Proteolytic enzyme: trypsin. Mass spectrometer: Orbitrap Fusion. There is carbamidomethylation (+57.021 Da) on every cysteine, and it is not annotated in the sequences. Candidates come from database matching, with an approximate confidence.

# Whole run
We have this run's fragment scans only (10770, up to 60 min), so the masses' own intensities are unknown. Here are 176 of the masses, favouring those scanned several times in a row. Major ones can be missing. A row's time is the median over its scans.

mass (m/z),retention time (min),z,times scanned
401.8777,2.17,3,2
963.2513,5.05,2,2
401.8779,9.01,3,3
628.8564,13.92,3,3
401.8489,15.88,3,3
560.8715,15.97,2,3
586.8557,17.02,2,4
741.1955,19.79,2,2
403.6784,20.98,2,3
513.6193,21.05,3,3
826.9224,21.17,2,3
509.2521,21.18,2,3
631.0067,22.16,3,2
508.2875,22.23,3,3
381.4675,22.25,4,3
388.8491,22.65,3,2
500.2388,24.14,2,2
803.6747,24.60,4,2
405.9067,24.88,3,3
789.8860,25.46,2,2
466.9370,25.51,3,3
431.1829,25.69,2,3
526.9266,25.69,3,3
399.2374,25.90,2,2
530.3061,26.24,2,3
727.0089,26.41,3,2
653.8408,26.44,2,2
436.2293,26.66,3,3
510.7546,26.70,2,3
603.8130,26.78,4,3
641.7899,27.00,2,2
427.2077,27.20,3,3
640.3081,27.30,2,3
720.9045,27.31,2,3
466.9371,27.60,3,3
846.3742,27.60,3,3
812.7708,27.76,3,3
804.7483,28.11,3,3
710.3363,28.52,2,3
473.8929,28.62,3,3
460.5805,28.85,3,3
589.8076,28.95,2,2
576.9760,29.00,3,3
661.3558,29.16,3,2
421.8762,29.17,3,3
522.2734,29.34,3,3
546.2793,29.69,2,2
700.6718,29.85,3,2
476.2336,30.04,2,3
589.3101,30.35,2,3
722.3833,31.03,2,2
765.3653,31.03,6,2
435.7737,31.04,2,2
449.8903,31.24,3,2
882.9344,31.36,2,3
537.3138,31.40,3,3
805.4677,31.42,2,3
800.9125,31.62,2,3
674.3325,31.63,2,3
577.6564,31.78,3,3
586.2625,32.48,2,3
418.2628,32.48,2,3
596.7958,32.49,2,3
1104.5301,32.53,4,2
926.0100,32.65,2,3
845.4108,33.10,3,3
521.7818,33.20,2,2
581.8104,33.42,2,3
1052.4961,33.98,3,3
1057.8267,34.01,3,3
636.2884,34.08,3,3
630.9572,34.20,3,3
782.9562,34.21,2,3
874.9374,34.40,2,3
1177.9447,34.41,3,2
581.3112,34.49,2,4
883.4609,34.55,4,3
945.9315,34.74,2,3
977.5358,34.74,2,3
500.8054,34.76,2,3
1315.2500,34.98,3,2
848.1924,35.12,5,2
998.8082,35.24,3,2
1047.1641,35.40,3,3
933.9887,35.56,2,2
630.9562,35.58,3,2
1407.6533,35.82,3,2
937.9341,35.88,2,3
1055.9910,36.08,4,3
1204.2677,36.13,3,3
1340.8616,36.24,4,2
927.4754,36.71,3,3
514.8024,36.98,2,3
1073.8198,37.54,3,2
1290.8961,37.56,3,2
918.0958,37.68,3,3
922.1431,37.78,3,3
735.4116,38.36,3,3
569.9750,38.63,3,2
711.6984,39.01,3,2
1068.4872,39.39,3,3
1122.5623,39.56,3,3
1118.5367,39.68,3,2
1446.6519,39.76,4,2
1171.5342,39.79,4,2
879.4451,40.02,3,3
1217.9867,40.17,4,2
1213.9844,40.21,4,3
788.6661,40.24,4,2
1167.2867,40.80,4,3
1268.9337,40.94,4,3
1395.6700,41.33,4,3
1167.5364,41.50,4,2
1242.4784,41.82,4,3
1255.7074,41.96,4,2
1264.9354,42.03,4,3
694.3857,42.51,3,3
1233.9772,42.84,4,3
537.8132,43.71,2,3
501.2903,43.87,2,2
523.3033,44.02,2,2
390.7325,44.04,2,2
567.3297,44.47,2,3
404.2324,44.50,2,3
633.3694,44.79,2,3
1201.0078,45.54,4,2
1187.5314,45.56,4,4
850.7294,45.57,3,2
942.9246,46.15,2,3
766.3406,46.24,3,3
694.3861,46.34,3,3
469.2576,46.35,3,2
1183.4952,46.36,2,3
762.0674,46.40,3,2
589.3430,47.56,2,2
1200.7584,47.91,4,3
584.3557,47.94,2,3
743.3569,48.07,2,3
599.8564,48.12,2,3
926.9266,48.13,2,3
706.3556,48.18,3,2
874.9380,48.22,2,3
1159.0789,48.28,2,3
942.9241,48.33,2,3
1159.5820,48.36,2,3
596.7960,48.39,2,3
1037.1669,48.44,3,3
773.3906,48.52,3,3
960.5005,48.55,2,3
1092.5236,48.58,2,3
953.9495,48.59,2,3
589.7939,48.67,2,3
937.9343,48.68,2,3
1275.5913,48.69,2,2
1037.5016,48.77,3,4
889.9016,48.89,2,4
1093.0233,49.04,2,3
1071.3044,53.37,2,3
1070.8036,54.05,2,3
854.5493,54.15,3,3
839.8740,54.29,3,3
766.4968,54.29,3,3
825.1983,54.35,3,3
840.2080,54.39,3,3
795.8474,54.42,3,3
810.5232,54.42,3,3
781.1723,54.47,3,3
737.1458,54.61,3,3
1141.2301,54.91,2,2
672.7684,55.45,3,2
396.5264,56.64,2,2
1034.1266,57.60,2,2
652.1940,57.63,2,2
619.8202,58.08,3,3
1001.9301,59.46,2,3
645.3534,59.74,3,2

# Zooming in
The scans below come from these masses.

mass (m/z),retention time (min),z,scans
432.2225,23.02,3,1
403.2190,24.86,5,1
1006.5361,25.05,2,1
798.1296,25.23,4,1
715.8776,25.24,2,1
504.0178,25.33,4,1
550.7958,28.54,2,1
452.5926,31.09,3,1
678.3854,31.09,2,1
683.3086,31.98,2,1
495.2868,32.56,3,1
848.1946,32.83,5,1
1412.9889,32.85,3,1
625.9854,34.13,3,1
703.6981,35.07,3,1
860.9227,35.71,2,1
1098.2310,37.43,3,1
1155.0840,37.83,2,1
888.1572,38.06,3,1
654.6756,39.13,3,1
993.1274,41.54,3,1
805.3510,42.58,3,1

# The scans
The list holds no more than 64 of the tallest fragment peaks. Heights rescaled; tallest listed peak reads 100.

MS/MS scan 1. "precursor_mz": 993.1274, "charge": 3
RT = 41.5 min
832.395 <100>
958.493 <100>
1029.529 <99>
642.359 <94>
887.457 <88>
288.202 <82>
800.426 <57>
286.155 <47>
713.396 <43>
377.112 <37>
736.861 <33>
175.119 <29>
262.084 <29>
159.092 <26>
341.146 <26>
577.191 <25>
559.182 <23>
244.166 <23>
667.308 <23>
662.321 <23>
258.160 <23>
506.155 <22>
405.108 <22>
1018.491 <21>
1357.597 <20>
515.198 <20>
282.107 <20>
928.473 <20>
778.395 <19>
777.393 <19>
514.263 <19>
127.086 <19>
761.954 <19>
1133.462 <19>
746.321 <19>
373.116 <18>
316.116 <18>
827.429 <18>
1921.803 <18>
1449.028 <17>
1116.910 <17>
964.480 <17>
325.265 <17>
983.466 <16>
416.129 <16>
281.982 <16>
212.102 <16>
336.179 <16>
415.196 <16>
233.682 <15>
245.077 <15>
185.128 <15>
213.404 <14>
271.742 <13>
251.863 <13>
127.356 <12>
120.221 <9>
Candidates, best first: {"TCDEALDWMAEKEQQLAASSAPAADLR": 0.99}
Peak annotations:
imm(W): 159.09
y1: 175.12
int. AL: 185.13
int. DE: 245.08
b2: 262.08
y2: 288.20
int. DEA: 316.12
b3: 377.11
int. CDE: 405.11
int. LDW: 415.20
b4: 506.16
int. KEQQ: 514.26
b5-H2O: 559.18
b5: 577.19
y6: 642.36
y7: 713.40
y8: 800.43
y9: 887.46
y18++: 928.47
y10: 958.49
y11: 1029.53

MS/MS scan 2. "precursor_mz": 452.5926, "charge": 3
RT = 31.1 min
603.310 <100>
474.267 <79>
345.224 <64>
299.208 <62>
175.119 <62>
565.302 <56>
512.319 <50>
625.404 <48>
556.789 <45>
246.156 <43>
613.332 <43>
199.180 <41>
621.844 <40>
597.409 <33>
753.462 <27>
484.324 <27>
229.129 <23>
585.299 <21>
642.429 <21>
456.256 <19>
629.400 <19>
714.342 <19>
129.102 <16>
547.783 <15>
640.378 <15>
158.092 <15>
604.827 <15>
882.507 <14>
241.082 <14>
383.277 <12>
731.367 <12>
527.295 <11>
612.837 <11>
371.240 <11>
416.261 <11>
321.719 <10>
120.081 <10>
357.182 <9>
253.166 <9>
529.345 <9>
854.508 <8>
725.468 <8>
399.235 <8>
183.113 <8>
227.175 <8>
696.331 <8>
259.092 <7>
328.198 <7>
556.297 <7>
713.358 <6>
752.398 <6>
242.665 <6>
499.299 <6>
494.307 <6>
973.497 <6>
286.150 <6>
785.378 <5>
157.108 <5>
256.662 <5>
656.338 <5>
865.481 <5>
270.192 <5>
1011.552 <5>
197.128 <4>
Candidates, best first: {"LIRELQEEVAR": 0.99}
Peak annotations:
y1-H2O: 157.11
y1-NH3: 158.09
y1: 175.12
a2: 199.18
b2: 227.18
y2-NH3: 229.13
int. EE-H2O: 241.08
y2: 246.16
b4++: 256.66
int. EE: 259.09
int. IR: 270.19
int. RE: 286.15
y3-NH3: 328.20
y3: 345.22
y6-H2O++: 357.18
b3: 383.28
int. IRE: 399.24
y4-H2O: 456.26
y4: 474.27
a4: 484.32
b4-H2O: 494.31
b4: 512.32
int. RELQ: 527.30
y9-H2O++: 556.30
y9-NH3++: 556.79
y9++: 565.30
y5-H2O: 585.30
a5: 597.41
y5: 603.31
y10-H2O++: 612.84
y10-NH3++: 613.33
y10++: 621.84
b5: 625.40
y6-H2O: 713.36
y6-NH3: 714.34
a6: 725.47
y6: 731.37
b6: 753.46
a7: 854.51
b7-NH3: 865.48
b7: 882.51
y8: 973.50
b8: 1011.55

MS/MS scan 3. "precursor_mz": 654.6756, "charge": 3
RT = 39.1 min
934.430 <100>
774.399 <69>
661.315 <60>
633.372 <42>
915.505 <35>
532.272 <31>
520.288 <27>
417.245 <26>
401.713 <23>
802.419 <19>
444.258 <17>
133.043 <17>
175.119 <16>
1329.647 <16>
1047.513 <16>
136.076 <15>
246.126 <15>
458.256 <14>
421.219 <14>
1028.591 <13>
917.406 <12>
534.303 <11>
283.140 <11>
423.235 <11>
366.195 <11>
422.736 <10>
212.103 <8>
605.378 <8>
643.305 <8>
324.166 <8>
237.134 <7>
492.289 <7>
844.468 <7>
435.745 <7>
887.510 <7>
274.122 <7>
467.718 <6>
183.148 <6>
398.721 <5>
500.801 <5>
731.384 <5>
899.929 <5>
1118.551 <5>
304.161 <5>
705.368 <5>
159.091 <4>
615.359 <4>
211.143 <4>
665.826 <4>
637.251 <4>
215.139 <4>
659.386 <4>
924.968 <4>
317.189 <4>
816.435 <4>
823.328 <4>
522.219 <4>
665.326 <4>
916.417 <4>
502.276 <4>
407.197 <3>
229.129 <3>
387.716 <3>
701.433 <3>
Candidates, best first: {"LPSVHVPNALCLEDLER": 0.99}
Peak annotations:
imm(C(cam)): 133.04
y1: 175.12
a2: 183.15
b2: 211.14
int. PN: 212.10
int. VH: 237.13
int. LC-CO: 246.13
int. LC: 274.12
int. PNA: 283.14
y2: 304.16
b6++: 317.19
int. SVH: 324.17
y3: 417.25
int. PSVH: 421.22
b8++: 422.74
int. SVHV: 423.24
b9++: 458.26
y7++: 467.72
int. PSVHV: 520.29
y4: 532.27
b5: 534.30
a6: 605.38
b6-H2O: 615.36
b6: 633.37
y5-H2O: 643.31
y5: 661.32
y11++: 665.33
y11++ M+1: 665.83
y6: 774.40
b8: 844.47
a9: 887.51
b9: 915.51
y7-H2O: 916.42
y7-NH3: 917.41
y16++: 924.97
y7: 934.43
b10: 1028.59
y8: 1047.51
y9: 1118.55
y11: 1329.65

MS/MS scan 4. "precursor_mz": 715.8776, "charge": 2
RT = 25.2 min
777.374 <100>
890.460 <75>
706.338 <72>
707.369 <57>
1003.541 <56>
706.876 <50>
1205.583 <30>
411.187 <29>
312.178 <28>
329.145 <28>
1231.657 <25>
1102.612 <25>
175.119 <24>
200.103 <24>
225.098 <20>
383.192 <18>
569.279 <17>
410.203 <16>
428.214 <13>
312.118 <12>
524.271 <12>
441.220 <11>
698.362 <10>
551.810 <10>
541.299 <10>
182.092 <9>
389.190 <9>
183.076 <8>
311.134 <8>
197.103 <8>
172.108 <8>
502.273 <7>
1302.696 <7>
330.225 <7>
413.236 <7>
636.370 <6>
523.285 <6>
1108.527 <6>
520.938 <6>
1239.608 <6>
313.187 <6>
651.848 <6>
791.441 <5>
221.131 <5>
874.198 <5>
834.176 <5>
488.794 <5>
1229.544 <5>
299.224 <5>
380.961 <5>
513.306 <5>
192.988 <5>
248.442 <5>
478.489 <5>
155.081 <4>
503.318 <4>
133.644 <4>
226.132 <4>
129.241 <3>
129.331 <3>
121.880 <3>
Candidates, best first: {"QAEVLLAHQEHR": 0.99}
Peak annotations:
a2: 172.11
y1: 175.12
b2-H2O: 182.09
b2-NH3: 183.08
b2: 200.10
b3-H2O: 311.13
b3-NH3: 312.12
y2: 312.18
b3: 329.15
y6++: 389.19
b4-H2O: 410.20
b4-NH3: 411.19
int. AEVL: 413.24
b4: 428.21
y3: 441.22
y8++: 502.27
a5: 513.31
b5-H2O: 523.29
b5-NH3: 524.27
b5: 541.30
y9++: 551.81
y4: 569.28
b6-H2O: 636.37
y11++: 651.85
y5: 706.34
parent-H2O++: 706.88
parent-NH3++: 707.37
y6: 777.37
y7: 890.46
y8: 1003.54
y9: 1102.61
y10: 1231.66
b11-NH3: 1239.61
y11: 1302.70

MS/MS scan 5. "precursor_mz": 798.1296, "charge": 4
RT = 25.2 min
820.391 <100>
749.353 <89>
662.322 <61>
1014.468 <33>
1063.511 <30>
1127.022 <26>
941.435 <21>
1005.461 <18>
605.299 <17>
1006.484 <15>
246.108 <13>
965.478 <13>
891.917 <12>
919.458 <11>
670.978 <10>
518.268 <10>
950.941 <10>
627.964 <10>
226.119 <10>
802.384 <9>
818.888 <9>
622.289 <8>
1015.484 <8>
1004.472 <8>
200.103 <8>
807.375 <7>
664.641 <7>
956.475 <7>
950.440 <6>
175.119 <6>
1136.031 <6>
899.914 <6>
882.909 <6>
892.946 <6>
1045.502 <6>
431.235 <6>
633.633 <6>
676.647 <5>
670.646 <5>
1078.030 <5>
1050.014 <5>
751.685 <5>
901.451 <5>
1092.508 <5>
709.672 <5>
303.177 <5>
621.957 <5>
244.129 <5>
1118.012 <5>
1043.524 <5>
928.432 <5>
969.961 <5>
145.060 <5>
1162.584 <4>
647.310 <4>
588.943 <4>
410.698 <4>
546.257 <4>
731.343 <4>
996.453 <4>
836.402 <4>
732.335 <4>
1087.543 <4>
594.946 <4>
Candidates, best first: {"SGTPAVGAHRKS(ph)PTADQGTQVGSVASGSSQQR": 0.85, "SGTPAVGAHRKSPT(ph)ADQGTQVGSVASGSSQQR": 0.05}
Peak annotations for the leading candidate:
b2: 145.06
y1: 175.12
int. VGS-H2O: 226.12
int. VGS: 244.13
b3: 246.11
y2: 303.18
y8++: 410.70
y3: 431.24
y4: 518.27
y5: 605.30
y6: 662.32
b20+++: 676.65
b21+++: 709.67
y7-H2O: 731.34
y7: 749.35
y8-H2O: 802.38
b16++: 807.38
y8: 820.39
b18++: 899.91
y9-H2O: 901.45
y9: 919.46
b19-H2O++: 941.44
b19++: 950.44
b19++ M+1: 950.94
b20-H3PO4++: 965.48
b20-H2O++: 1005.46
y10: 1006.48
b20++: 1014.47
y21-H3PO4++: 1015.48
b22-H3PO4++: 1043.52
y11-H2O: 1045.50
y11: 1063.51
b22++: 1092.51
b23-H2O++: 1127.02
b23++: 1136.03
y12: 1162.58

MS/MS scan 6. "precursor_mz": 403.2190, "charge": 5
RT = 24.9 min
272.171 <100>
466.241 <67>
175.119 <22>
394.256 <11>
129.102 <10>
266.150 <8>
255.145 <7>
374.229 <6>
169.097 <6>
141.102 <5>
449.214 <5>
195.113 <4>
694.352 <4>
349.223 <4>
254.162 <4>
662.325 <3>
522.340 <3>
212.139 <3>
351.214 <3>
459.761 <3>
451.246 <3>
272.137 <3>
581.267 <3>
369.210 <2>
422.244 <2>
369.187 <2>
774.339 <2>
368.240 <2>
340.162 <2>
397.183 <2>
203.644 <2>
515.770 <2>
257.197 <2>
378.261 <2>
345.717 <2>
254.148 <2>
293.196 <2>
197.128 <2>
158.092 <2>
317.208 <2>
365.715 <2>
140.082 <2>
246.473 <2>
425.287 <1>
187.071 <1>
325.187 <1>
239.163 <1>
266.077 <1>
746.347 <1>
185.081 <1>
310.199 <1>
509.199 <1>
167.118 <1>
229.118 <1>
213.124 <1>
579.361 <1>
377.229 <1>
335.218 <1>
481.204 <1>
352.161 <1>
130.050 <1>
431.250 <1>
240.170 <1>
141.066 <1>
Candidates, best first: {"KKPPAPAGNGELDPPRDPR": 0.99}
Peak annotations:
b2++: 129.10
int. PA-CO: 141.10
y1-NH3: 158.09
int. PP-CO: 167.12
int. PA: 169.10
y1: 175.12
int. GE: 187.07
int. PP: 195.11
int. LD: 229.12
b2-NH3: 240.17
y6+++: 246.47
y2-H2O: 254.16
y2-NH3: 255.15
b2: 257.20
int. PPA: 266.15
int. RD: 272.14
y2: 272.17
b6++: 310.20
int. PAGN: 340.16
b7++: 345.72
int. PPR: 351.21
b8-NH3++: 365.72
y3-H2O: 369.19
y6++: 369.21
b8++: 374.23
int. PAGNG: 397.18
b9-H2O++: 422.24
b9++: 431.25
b10-NH3++: 451.25
b10++: 459.76
int. DPPR: 466.24
b11-NH3++: 515.77
b5: 522.34

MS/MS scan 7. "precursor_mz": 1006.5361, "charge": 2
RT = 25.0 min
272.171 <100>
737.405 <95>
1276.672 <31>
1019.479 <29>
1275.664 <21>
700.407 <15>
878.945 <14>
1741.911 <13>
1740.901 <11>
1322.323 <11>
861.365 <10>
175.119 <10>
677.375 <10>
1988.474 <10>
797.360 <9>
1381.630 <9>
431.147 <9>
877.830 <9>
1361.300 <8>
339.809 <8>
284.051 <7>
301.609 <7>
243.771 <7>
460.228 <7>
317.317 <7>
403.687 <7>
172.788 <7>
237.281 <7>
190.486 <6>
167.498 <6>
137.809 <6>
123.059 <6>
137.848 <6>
Candidates, best first: {"KKPPAPAGNGELDPPRDPR": 0.60}
Peak annotations:
y1: 175.12
y2: 272.17
y6: 737.41
b13: 1275.66
b13 M+1: 1276.67
b17: 1740.90
b17 M+1: 1741.91

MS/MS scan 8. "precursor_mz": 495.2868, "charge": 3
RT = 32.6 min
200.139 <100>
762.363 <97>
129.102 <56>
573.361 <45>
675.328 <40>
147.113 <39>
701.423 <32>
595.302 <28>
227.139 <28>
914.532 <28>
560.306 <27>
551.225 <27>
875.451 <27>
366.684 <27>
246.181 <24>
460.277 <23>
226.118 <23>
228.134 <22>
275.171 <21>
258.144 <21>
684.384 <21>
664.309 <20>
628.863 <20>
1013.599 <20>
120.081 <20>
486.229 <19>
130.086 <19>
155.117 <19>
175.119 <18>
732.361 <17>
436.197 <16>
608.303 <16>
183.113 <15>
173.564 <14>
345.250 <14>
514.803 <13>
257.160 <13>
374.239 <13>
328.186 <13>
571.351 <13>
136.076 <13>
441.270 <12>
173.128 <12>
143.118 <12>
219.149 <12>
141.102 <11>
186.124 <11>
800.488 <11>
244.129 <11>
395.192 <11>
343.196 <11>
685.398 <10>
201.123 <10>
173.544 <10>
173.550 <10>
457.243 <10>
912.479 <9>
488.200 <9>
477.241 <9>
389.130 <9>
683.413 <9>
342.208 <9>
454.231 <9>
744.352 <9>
Candidates, best first: {"NIDKVNVQLDVVK": 0.99}
Peak annotations:
y1-H2O: 129.10
y1-NH3: 130.09
y1: 147.11
y3++: 173.13
a2: 200.14
b2: 228.13
y2: 246.18
int. LDV: 328.19
y6-H2O++: 342.21
int. DKV: 343.20
y3: 345.25
b4-NH3: 454.23
int. DKVN: 457.24
y4: 460.28
y10++: 571.35
y5: 573.36
y11++: 628.86
y6-H2O: 683.41
y6: 701.42
y7: 800.49
y8: 914.53
y9: 1013.60

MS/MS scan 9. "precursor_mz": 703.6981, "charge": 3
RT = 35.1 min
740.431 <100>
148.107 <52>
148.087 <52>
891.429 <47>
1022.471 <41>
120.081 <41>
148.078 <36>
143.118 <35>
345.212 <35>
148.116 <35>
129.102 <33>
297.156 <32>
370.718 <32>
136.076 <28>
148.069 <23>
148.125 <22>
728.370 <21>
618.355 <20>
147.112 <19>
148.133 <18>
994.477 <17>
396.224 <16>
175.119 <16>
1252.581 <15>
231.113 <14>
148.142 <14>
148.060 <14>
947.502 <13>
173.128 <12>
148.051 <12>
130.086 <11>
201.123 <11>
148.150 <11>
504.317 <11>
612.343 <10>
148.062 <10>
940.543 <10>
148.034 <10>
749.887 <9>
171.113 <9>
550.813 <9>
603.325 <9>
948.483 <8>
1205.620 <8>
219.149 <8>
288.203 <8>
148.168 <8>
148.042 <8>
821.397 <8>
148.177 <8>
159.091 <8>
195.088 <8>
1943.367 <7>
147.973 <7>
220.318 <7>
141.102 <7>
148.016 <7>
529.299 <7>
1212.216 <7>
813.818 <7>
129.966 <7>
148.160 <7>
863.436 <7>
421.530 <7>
Candidates, best first: {"RIEQSGGYMFTVPAQVPTK": 0.90}
Peak annotations:
imm(F): 120.08
y1-H2O: 129.10
y1-NH3: 130.09
imm(Y): 136.08
y1: 147.11
int. PAQ: 297.16
y3: 345.21
y7++: 370.72
int. VPAQ: 396.22
b7: 728.37
y7: 740.43
a8: 863.44
b8: 891.43
y9: 940.54
a9: 994.48
b9: 1022.47
b11-H2O: 1252.58

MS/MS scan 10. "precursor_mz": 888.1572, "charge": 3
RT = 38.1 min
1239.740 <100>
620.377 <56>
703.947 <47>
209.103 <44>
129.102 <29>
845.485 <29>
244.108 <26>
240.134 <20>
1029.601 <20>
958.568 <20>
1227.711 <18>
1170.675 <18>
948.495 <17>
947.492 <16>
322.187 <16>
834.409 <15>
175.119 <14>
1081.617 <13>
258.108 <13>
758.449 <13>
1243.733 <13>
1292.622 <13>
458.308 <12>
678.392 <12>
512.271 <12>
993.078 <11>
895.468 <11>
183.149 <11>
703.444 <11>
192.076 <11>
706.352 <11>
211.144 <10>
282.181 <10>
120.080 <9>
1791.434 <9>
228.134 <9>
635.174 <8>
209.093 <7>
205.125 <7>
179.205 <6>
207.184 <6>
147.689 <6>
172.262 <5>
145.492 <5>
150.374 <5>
Candidates, best first: {"GWEKPSPIQEASIPIALSGKDVLAR": 0.90}
Peak annotations:
y1: 175.12
int. PI-CO: 183.15
int. PI: 211.14
b2: 244.11
int. QE: 258.11
int. PIA: 282.18
y4: 458.31
b9++: 512.27
y12++: 620.38
y7: 758.45
y8: 845.49
b8: 895.47
y9: 958.57
y10: 1029.60
y21++: 1081.62
y12: 1239.74
b12-H2O: 1292.62

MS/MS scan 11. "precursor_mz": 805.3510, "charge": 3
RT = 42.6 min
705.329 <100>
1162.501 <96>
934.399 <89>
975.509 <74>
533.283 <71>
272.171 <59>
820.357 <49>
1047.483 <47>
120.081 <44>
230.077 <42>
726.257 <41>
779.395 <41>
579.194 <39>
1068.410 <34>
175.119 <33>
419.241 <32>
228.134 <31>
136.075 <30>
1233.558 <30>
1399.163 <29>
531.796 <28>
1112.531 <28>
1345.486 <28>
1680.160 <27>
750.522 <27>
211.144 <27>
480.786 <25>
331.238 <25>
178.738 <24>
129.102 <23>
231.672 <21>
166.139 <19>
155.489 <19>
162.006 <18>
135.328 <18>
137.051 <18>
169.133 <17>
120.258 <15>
Candidates, best first: {"MSCAEFIDNLADLNDGDNFPR": 0.99}
Peak annotations:
imm(F): 120.08
y1: 175.12
int. NL: 228.13
int. DN: 230.08
y2: 272.17
y3: 419.24
y4: 533.28
b5: 579.19
y6: 705.33
b6: 726.26
y7: 820.36
y8: 934.40
y9: 1047.48
b9: 1068.41
y10: 1162.50
y11: 1233.56

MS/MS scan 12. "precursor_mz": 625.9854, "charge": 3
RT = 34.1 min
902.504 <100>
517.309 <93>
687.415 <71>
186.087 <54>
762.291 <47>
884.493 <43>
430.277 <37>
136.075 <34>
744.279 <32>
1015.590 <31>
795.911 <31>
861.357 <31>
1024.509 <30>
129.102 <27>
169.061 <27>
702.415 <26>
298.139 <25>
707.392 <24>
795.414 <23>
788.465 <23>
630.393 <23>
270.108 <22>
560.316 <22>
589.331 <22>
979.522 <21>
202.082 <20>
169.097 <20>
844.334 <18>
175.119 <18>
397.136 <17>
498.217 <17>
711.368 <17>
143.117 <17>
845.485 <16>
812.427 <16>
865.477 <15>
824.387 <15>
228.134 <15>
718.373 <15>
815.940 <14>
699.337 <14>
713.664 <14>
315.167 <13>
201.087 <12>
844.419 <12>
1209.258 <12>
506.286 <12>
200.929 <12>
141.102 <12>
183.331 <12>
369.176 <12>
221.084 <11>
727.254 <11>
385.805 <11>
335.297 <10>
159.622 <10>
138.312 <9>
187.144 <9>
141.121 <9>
Candidates, best first: {"SDDKDNSVLGGTGISGVVR": 0.99}
Peak annotations:
y1: 175.12
int. NS: 202.08
int. LGG: 228.13
int. GISG: 315.17
y4: 430.28
y5: 517.31
y6: 630.39
y7: 687.42
b7-H2O: 744.28
b7: 762.29
y8: 788.47
b8-NH3: 844.33
y9: 845.49
b8: 861.36
y10-H2O: 884.49
y10: 902.50
y11: 1015.59

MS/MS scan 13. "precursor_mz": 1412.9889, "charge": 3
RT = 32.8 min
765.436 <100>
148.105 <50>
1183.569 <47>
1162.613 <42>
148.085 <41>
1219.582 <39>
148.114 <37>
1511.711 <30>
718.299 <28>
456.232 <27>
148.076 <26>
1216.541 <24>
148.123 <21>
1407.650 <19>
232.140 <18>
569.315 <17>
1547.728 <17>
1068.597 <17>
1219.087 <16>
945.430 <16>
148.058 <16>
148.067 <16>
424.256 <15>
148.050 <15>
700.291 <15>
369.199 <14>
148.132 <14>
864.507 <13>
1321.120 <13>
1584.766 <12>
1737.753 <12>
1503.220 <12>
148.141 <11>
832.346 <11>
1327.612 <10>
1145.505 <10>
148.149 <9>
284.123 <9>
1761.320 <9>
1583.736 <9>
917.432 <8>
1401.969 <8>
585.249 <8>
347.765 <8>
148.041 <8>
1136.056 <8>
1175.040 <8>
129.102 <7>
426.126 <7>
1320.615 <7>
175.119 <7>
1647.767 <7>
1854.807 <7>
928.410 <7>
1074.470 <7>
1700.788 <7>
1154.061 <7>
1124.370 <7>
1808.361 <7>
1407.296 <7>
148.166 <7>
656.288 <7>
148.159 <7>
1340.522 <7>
Candidates, best first: {"GSDSNKENIEAAPGEVSDAPPTKQDDEEEEGFVPVISHGR": 0.90}
Peak annotations:
y1: 175.12
y2: 232.14
int. PGE: 284.12
y3: 369.20
int. PPTK: 424.26
y4: 456.23
y5: 569.32
int. PGEVSD: 585.25
b7-H2O: 700.29
b7: 718.30
y7: 765.44
b8: 832.35
y8: 864.51
a9: 917.43
b9: 945.43
y10: 1068.60
b10: 1074.47
b11: 1145.51
y21++: 1183.57
b12: 1216.54
y22++: 1219.09
y22++ M+1: 1219.58
y14: 1584.77
b19-NH3: 1854.81

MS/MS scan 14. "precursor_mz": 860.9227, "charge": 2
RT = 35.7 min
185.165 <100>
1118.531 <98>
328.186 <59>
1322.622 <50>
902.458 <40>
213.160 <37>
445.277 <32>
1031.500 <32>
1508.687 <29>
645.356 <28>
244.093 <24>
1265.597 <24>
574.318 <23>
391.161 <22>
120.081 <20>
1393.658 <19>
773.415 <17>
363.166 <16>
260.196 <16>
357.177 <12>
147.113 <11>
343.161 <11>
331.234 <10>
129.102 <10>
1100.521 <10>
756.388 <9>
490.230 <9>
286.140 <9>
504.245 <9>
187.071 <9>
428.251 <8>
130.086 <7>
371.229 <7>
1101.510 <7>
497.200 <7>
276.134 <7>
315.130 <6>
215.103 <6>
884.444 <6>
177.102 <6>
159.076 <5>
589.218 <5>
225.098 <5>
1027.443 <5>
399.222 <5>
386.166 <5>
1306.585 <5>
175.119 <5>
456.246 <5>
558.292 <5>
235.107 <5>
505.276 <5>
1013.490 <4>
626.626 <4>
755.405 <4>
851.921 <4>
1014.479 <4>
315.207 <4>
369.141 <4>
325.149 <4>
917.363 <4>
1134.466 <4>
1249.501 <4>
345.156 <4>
Candidates, best first: {"IVDAGFSEEQAENALK": 0.99}
Peak annotations:
imm(F): 120.08
y1-H2O: 129.10
y1-NH3: 130.09
y1: 147.11
int. DA-CO: 159.08
a2: 185.17
int. DA: 187.07
b2: 213.16
int. VD: 215.10
int. FS: 235.11
int. EN: 244.09
y2: 260.20
int. AGF: 276.13
int. VDA: 286.14
int. AEN: 315.13
b3: 328.19
y3: 331.23
int. VDAG: 343.16
int. AGFS: 363.17
a4: 371.23
int. AENA: 386.17
int. DAGF: 391.16
b4: 399.22
y4-NH3: 428.25
y4: 445.28
b5: 456.25
y5: 574.32
y6: 645.36
y7-H2O: 755.41
y7-NH3: 756.39
y7: 773.42
parent-H2O++: 851.92
y8-H2O: 884.44
y8: 902.46
y9-H2O: 1013.49
y9-NH3: 1014.48
y9: 1031.50
y10-H2O: 1100.52
y10-NH3: 1101.51
y10: 1118.53
y11: 1265.60
y12: 1322.62
y13: 1393.66
y14: 1508.69

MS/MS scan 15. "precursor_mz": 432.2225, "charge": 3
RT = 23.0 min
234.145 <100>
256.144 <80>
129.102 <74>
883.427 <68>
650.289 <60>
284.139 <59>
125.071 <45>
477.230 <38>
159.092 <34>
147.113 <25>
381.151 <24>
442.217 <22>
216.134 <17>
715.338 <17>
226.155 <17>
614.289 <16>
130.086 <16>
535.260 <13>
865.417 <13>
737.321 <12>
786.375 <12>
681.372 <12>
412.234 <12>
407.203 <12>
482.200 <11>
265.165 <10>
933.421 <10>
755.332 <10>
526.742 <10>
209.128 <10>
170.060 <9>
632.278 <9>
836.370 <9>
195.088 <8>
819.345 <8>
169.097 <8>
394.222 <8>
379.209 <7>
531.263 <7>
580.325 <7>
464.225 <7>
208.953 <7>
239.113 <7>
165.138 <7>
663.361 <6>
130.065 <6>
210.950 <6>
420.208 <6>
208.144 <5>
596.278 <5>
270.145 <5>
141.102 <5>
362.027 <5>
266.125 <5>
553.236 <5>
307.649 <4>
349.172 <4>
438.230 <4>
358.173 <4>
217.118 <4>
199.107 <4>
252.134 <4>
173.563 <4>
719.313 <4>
Candidates, best first: {"KPWPATHGADSK": 0.99}
Peak annotations:
y1-H2O: 129.10
y1-NH3: 130.09
int. PA-CO: 141.10
y1: 147.11
imm(W): 159.09
int. PA: 169.10
int. HG: 195.09
b2-H2O: 208.14
b2-NH3: 209.13
y2-H2O: 216.13
y2-NH3: 217.12
b2: 226.16
y2: 234.15
int. TH: 239.11
int. PAT-H2O: 252.13
int. PW-CO: 256.14
int. HGA: 266.13
int. PAT: 270.15
int. PW: 284.14
y6++: 307.65
y3: 349.17
y7++: 358.17
int. HGAD: 381.15
b3-H2O: 394.22
int. PATH: 407.20
b3: 412.23
y4: 420.21
b8++: 438.23
y9++: 442.22
int. PATHG: 464.23
y5: 477.23
y10-NH3++: 526.74
b10++: 531.26
y10++: 535.26
b5: 580.33
y6-H2O: 596.28
y6: 614.29
b6-H2O: 663.36
b6: 681.37
y7: 715.34
y8: 786.38
y9-H2O: 865.42
y9: 883.43

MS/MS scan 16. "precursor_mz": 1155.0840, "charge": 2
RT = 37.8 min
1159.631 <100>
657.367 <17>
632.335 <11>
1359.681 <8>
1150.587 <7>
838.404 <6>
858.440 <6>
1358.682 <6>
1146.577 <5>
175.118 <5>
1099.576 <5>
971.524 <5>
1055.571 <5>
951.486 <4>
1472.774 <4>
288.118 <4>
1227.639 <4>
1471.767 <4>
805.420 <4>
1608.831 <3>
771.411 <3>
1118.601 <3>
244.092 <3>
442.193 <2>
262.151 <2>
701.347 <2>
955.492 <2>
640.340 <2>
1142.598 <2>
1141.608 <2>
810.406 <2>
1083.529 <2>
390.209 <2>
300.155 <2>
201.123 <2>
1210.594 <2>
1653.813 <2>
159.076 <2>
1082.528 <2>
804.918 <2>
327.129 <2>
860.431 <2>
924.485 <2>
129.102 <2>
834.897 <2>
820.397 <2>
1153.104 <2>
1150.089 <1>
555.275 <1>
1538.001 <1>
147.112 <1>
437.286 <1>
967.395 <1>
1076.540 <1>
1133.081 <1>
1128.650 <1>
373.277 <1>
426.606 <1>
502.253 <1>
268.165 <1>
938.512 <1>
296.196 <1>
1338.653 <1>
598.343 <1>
Candidates, best first: {"TGEITAQHLMQQLSNPGLQSR": 0.99}
Peak annotations:
b2: 159.08
y1: 175.12
y2: 262.15
int. PGL: 268.17
b3: 288.12
int. GEI: 300.16
y3: 390.21
b5: 502.25
b6-H2O: 555.28
y6-NH3: 640.34
y6: 657.37
b7: 701.35
y7: 771.41
y14++: 804.92
a8: 810.41
b8-H2O: 820.40
b8: 838.40
y8: 858.44
y15-NH3++: 860.43
b9: 951.49
y9: 971.52
b10: 1082.53
b10 M+1: 1083.53
y10: 1099.58
parent-NH3++: 1146.58
b11: 1210.59
y11: 1227.64
b12: 1338.65
y12: 1358.68
y12 M+1: 1359.68
y13: 1471.77
y13 M+1: 1472.77
y14: 1608.83

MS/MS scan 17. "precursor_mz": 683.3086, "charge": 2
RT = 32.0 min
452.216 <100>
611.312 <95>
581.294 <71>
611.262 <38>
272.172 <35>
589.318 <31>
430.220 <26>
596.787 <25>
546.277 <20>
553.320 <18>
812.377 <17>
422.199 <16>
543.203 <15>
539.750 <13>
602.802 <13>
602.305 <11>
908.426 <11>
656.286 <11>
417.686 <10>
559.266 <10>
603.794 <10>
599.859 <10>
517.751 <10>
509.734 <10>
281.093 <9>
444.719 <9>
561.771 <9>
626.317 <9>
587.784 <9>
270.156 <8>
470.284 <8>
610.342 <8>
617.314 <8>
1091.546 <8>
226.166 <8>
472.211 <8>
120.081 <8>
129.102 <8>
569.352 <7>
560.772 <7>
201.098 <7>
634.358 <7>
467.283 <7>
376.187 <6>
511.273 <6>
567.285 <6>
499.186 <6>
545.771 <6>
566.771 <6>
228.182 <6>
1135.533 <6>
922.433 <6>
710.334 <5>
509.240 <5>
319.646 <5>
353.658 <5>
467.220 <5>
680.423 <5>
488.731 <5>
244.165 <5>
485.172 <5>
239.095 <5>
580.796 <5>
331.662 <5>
Candidates, best first: none found

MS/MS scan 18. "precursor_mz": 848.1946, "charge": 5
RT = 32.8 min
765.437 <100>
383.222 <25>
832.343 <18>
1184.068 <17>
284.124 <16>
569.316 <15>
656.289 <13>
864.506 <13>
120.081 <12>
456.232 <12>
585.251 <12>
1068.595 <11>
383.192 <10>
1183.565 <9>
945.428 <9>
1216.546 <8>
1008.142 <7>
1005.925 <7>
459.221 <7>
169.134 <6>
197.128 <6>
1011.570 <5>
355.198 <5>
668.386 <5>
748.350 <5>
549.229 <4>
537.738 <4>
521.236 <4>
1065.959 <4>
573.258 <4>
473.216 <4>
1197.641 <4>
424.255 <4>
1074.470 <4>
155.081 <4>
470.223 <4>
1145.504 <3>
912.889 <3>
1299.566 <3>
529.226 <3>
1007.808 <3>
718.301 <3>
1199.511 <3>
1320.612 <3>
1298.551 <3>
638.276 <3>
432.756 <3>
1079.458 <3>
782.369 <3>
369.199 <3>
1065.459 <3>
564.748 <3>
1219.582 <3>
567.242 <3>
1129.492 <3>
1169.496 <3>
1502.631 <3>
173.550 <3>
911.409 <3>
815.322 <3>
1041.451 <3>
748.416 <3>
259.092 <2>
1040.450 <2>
The same neutral mass as scan 13, in a different charge state and at about the same time. The peaks in common include scan 13's b12, y3, y4, y5, y7, y8, y10 and y21++.
Candidates, best first: {"GSDSNKENIEAAPGEVSDAPPTKQDDEEEEGFVPVISHGR": 0.90}
Peak annotations:
imm(F): 120.08
int. PG: 155.08
int. VP-CO: 169.13
int. VP: 197.13
int. EE: 259.09
int. PGE: 284.12
y3: 369.20
int. PGEV: 383.19
y7++: 383.22
int. PPTK: 424.26
y8++: 432.76
y4: 456.23
int. SNKE: 459.22
int. PGEVS: 470.22
b9++: 473.22
b10-NH3++: 529.23
b10++: 537.74
b11-NH3++: 564.75
y5: 569.32
b11++: 573.26
int. PGEVSD: 585.25
y6: 668.39
b7: 718.30
y7-NH3: 748.42
y7: 765.44
b8-NH3: 815.32
b8: 832.34
y8: 864.51
b9: 945.43
y28+++: 1007.81
y28+++ M+1: 1008.14
y9: 1011.57
y10: 1068.60
b10: 1074.47
b11: 1145.50
y21++: 1183.57
y21++ M+1: 1184.07
y11: 1197.64
b12-NH3: 1199.51
b12: 1216.55

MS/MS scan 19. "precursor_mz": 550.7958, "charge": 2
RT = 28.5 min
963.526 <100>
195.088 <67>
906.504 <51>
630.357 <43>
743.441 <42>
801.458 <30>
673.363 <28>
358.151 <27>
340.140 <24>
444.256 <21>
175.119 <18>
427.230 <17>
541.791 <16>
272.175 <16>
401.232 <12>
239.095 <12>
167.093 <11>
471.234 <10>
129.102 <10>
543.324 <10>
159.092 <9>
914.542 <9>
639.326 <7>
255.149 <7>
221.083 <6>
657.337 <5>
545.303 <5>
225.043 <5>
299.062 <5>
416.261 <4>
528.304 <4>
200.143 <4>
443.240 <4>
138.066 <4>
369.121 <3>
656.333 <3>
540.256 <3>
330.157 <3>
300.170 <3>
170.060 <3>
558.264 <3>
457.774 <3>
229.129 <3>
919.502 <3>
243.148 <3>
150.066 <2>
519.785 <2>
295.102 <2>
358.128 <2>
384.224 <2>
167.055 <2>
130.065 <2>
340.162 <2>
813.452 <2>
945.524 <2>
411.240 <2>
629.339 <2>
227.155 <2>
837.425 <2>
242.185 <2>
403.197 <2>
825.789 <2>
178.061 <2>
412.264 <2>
Candidates, best first: {"HGYIKPETR": 0.75}
Peak annotations:
a2: 167.09
y1: 175.12
b2: 195.09
int. IK: 242.19
b5++: 300.17
a3: 330.16
b3-H2O: 340.14
b3: 358.15
a4: 443.24
b4: 471.23
parent-H2O++: 541.79
y5: 630.36
y6: 743.44
y7: 906.50
y8-H2O: 945.52
y8: 963.53
Probably co-isolated: WLKQEQLR (2+, m/z 550.81): y3 416.26, y4 545.30, y5 673.36, y6 801.46, y7 914.54

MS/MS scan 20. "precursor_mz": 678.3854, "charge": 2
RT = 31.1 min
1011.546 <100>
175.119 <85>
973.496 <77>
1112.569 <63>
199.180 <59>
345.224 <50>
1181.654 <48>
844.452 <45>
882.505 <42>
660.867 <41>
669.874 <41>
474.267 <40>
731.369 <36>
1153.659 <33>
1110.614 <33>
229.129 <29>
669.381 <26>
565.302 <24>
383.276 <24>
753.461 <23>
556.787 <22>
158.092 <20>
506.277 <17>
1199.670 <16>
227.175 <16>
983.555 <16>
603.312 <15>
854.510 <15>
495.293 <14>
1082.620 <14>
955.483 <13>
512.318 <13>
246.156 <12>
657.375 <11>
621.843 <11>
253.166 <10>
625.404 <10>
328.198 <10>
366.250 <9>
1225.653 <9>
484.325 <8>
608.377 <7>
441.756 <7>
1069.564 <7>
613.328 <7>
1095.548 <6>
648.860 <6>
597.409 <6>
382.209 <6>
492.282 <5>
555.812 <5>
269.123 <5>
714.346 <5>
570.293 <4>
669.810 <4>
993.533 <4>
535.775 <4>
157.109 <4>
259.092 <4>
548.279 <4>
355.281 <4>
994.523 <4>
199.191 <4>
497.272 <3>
The same neutral mass as scan 2, at another charge and at about the same time. The peaks in common include scan 2's y2, y3, y4, y5, y6, y8, y9++ and y10++.
Candidates, best first: {"LIRELQEEVAR": 0.99}
Peak annotations:
y1-H2O: 157.11
y1-NH3: 158.09
y1: 175.12
a2: 199.18
b2: 227.18
y2-NH3: 229.13
y2: 246.16
int. EE: 259.09
y3-NH3: 328.20
y3: 345.22
a3: 355.28
b3-NH3: 366.25
b3: 383.28
b7++: 441.76
y4: 474.27
a4: 484.33
b4-NH3: 495.29
b8-H2O++: 497.27
b8++: 506.28
b4: 512.32
b9++: 555.81
y9-NH3++: 556.79
y9++: 565.30
a5: 597.41
y5: 603.31
b5-NH3: 608.38
y10-NH3++: 613.33
y10++: 621.84
b5: 625.40
parent-H2O++: 669.38
parent-NH3++: 669.87
y6-NH3: 714.35
y6: 731.37
b6: 753.46
y7: 844.45
a7: 854.51
b7: 882.51
y8-H2O: 955.48
y8: 973.50
a8: 983.56
b8-H2O: 993.53
b8-NH3: 994.52
b8: 1011.55
a9: 1082.62
b9: 1110.61
y9-NH3: 1112.57
a10: 1153.66
b10: 1181.65
y10-NH3: 1225.65

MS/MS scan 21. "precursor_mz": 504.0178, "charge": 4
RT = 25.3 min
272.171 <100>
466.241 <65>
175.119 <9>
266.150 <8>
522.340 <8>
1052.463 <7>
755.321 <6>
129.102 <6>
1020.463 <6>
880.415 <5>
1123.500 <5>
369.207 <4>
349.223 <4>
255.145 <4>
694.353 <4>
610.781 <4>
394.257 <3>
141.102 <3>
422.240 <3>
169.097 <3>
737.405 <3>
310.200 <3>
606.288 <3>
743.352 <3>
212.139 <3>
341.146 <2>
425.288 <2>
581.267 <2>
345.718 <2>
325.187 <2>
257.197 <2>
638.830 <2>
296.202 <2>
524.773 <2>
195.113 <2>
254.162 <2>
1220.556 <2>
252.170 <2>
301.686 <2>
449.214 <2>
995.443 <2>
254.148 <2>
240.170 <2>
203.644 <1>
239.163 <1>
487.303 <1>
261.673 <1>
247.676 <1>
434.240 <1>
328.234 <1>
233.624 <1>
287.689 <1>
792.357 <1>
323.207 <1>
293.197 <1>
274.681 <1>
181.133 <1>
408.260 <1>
Relative to scan 6, the neutral mass is about 0.98 Da heavier. The peaks in common include scan 6's b2, b2++, b5, b6++, b7++, y1, y2 and y6++.
Candidates, best first: {"KKPPAPAGN(deam)GELDPPRDPR": 0.80}
Peak annotations:
b2++: 129.10
int. PA-CO: 141.10
int. PA: 169.10
y1: 175.12
int. PP: 195.11
b2-NH3: 240.17
y2-H2O: 254.16
y2-NH3: 255.15
b2: 257.20
b5++: 261.67
int. PPA: 266.15
y2: 272.17
b6-NH3++: 301.69
b6++: 310.20
int. KPP: 323.21
int. PAGN(deam): 341.15
b7++: 345.72
y6++: 369.21
int. PPAPA: 434.24
int. DPPR: 466.24
b5: 522.34
b11++: 524.77
b13++: 638.83
y6: 737.41

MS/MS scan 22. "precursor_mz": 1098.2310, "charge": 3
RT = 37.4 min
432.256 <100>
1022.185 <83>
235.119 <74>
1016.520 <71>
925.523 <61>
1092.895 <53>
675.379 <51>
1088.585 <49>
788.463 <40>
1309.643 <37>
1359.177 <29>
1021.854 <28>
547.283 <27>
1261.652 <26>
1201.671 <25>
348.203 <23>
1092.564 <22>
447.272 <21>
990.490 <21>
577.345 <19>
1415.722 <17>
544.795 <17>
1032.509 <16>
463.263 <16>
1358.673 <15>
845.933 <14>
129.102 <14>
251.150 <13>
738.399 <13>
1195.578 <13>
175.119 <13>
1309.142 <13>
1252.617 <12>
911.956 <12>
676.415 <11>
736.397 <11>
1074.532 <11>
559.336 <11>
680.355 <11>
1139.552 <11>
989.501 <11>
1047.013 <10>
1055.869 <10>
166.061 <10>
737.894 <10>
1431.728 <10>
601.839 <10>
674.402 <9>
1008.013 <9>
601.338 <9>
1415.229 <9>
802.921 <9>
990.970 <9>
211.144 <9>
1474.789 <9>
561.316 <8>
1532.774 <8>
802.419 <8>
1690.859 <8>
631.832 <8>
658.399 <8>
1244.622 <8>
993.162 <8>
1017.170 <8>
Candidates, best first: {"KTPHLVNLNEDPLMSECLLYHIKDGVTR": 0.99}
Peak annotations:
y1: 175.12
int. PL: 211.14
int. PH: 235.12
int. HL: 251.15
int. PHL: 348.20
y4: 432.26
int. PHLV: 447.27
y8++: 463.26
y9++: 544.80
y5: 547.28
b5-H2O: 559.34
int. PHLVN: 561.32
b5: 577.35
y10++: 601.34
y10++ M+1: 601.84
b6-H2O: 658.40
int. PHLVNL: 674.40
y6: 675.38
b6: 676.42
b13++: 736.40
y12++: 737.89
y12++ M+1: 738.40
y7: 788.46
y13++: 802.42
y13++ M+1: 802.92
y14++: 845.93
y8: 925.52
y25+++: 989.50
y17-NH3++: 1008.01
y17++: 1016.52
y26+++: 1021.85
y26+++ M+1: 1022.19
y9: 1088.59
parent-NH3+++: 1092.56
parent-NH3+++ M+1: 1092.90
y20++: 1195.58
y10: 1201.67
b11-NH3: 1244.62
b11: 1261.65
y22++: 1309.14
y22++ M+1: 1309.64
y23++: 1358.67
y23++ M+1: 1359.18
y24++: 1415.23
y24++ M+1: 1415.72
y12: 1474.79
y14: 1690.86

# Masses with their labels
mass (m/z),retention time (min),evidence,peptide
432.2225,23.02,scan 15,KPWPATHGADSK
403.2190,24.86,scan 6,KKPPAPAGNGELDPPRDPR
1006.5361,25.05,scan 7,KKPPAPAGNGELDPPRDPR (uncertain)
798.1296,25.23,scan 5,SGTPAVGAHRKS(ph)PTADQGTQVGSVASGSSQQR (site uncertain)
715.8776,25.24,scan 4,QAEVLLAHQEHR
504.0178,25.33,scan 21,KKPPAPAGN(deam)GELDPPRDPR (uncertain)
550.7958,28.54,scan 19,HGYIKPETR (uncertain)
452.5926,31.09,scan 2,LIRELQEEVAR
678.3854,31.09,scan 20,LIRELQEEVAR
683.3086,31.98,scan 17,no label
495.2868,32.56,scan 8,NIDKVNVQLDVVK
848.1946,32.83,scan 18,GSDSNKENIEAAPGEVSDAPPTKQDDEEEEGFVPVISHGR
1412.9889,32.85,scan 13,GSDSNKENIEAAPGEVSDAPPTKQDDEEEEGFVPVISHGR
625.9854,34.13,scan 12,SDDKDNSVLGGTGISGVVR
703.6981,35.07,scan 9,RIEQSGGYMFTVPAQVPTK
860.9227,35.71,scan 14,IVDAGFSEEQAENALK
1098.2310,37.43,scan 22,KTPHLVNLNEDPLMSECLLYHIKDGVTR
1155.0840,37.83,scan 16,TGEITAQHLMQQLSNPGLQSR
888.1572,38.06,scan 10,GWEKPSPIQEASIPIALSGKDVLAR
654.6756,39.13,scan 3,LPSVHVPNALCLEDLER
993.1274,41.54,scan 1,TCDEALDWMAEKEQQLAASSAPAADLR
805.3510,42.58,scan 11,MSCAEFIDNLADLNDGDNFPR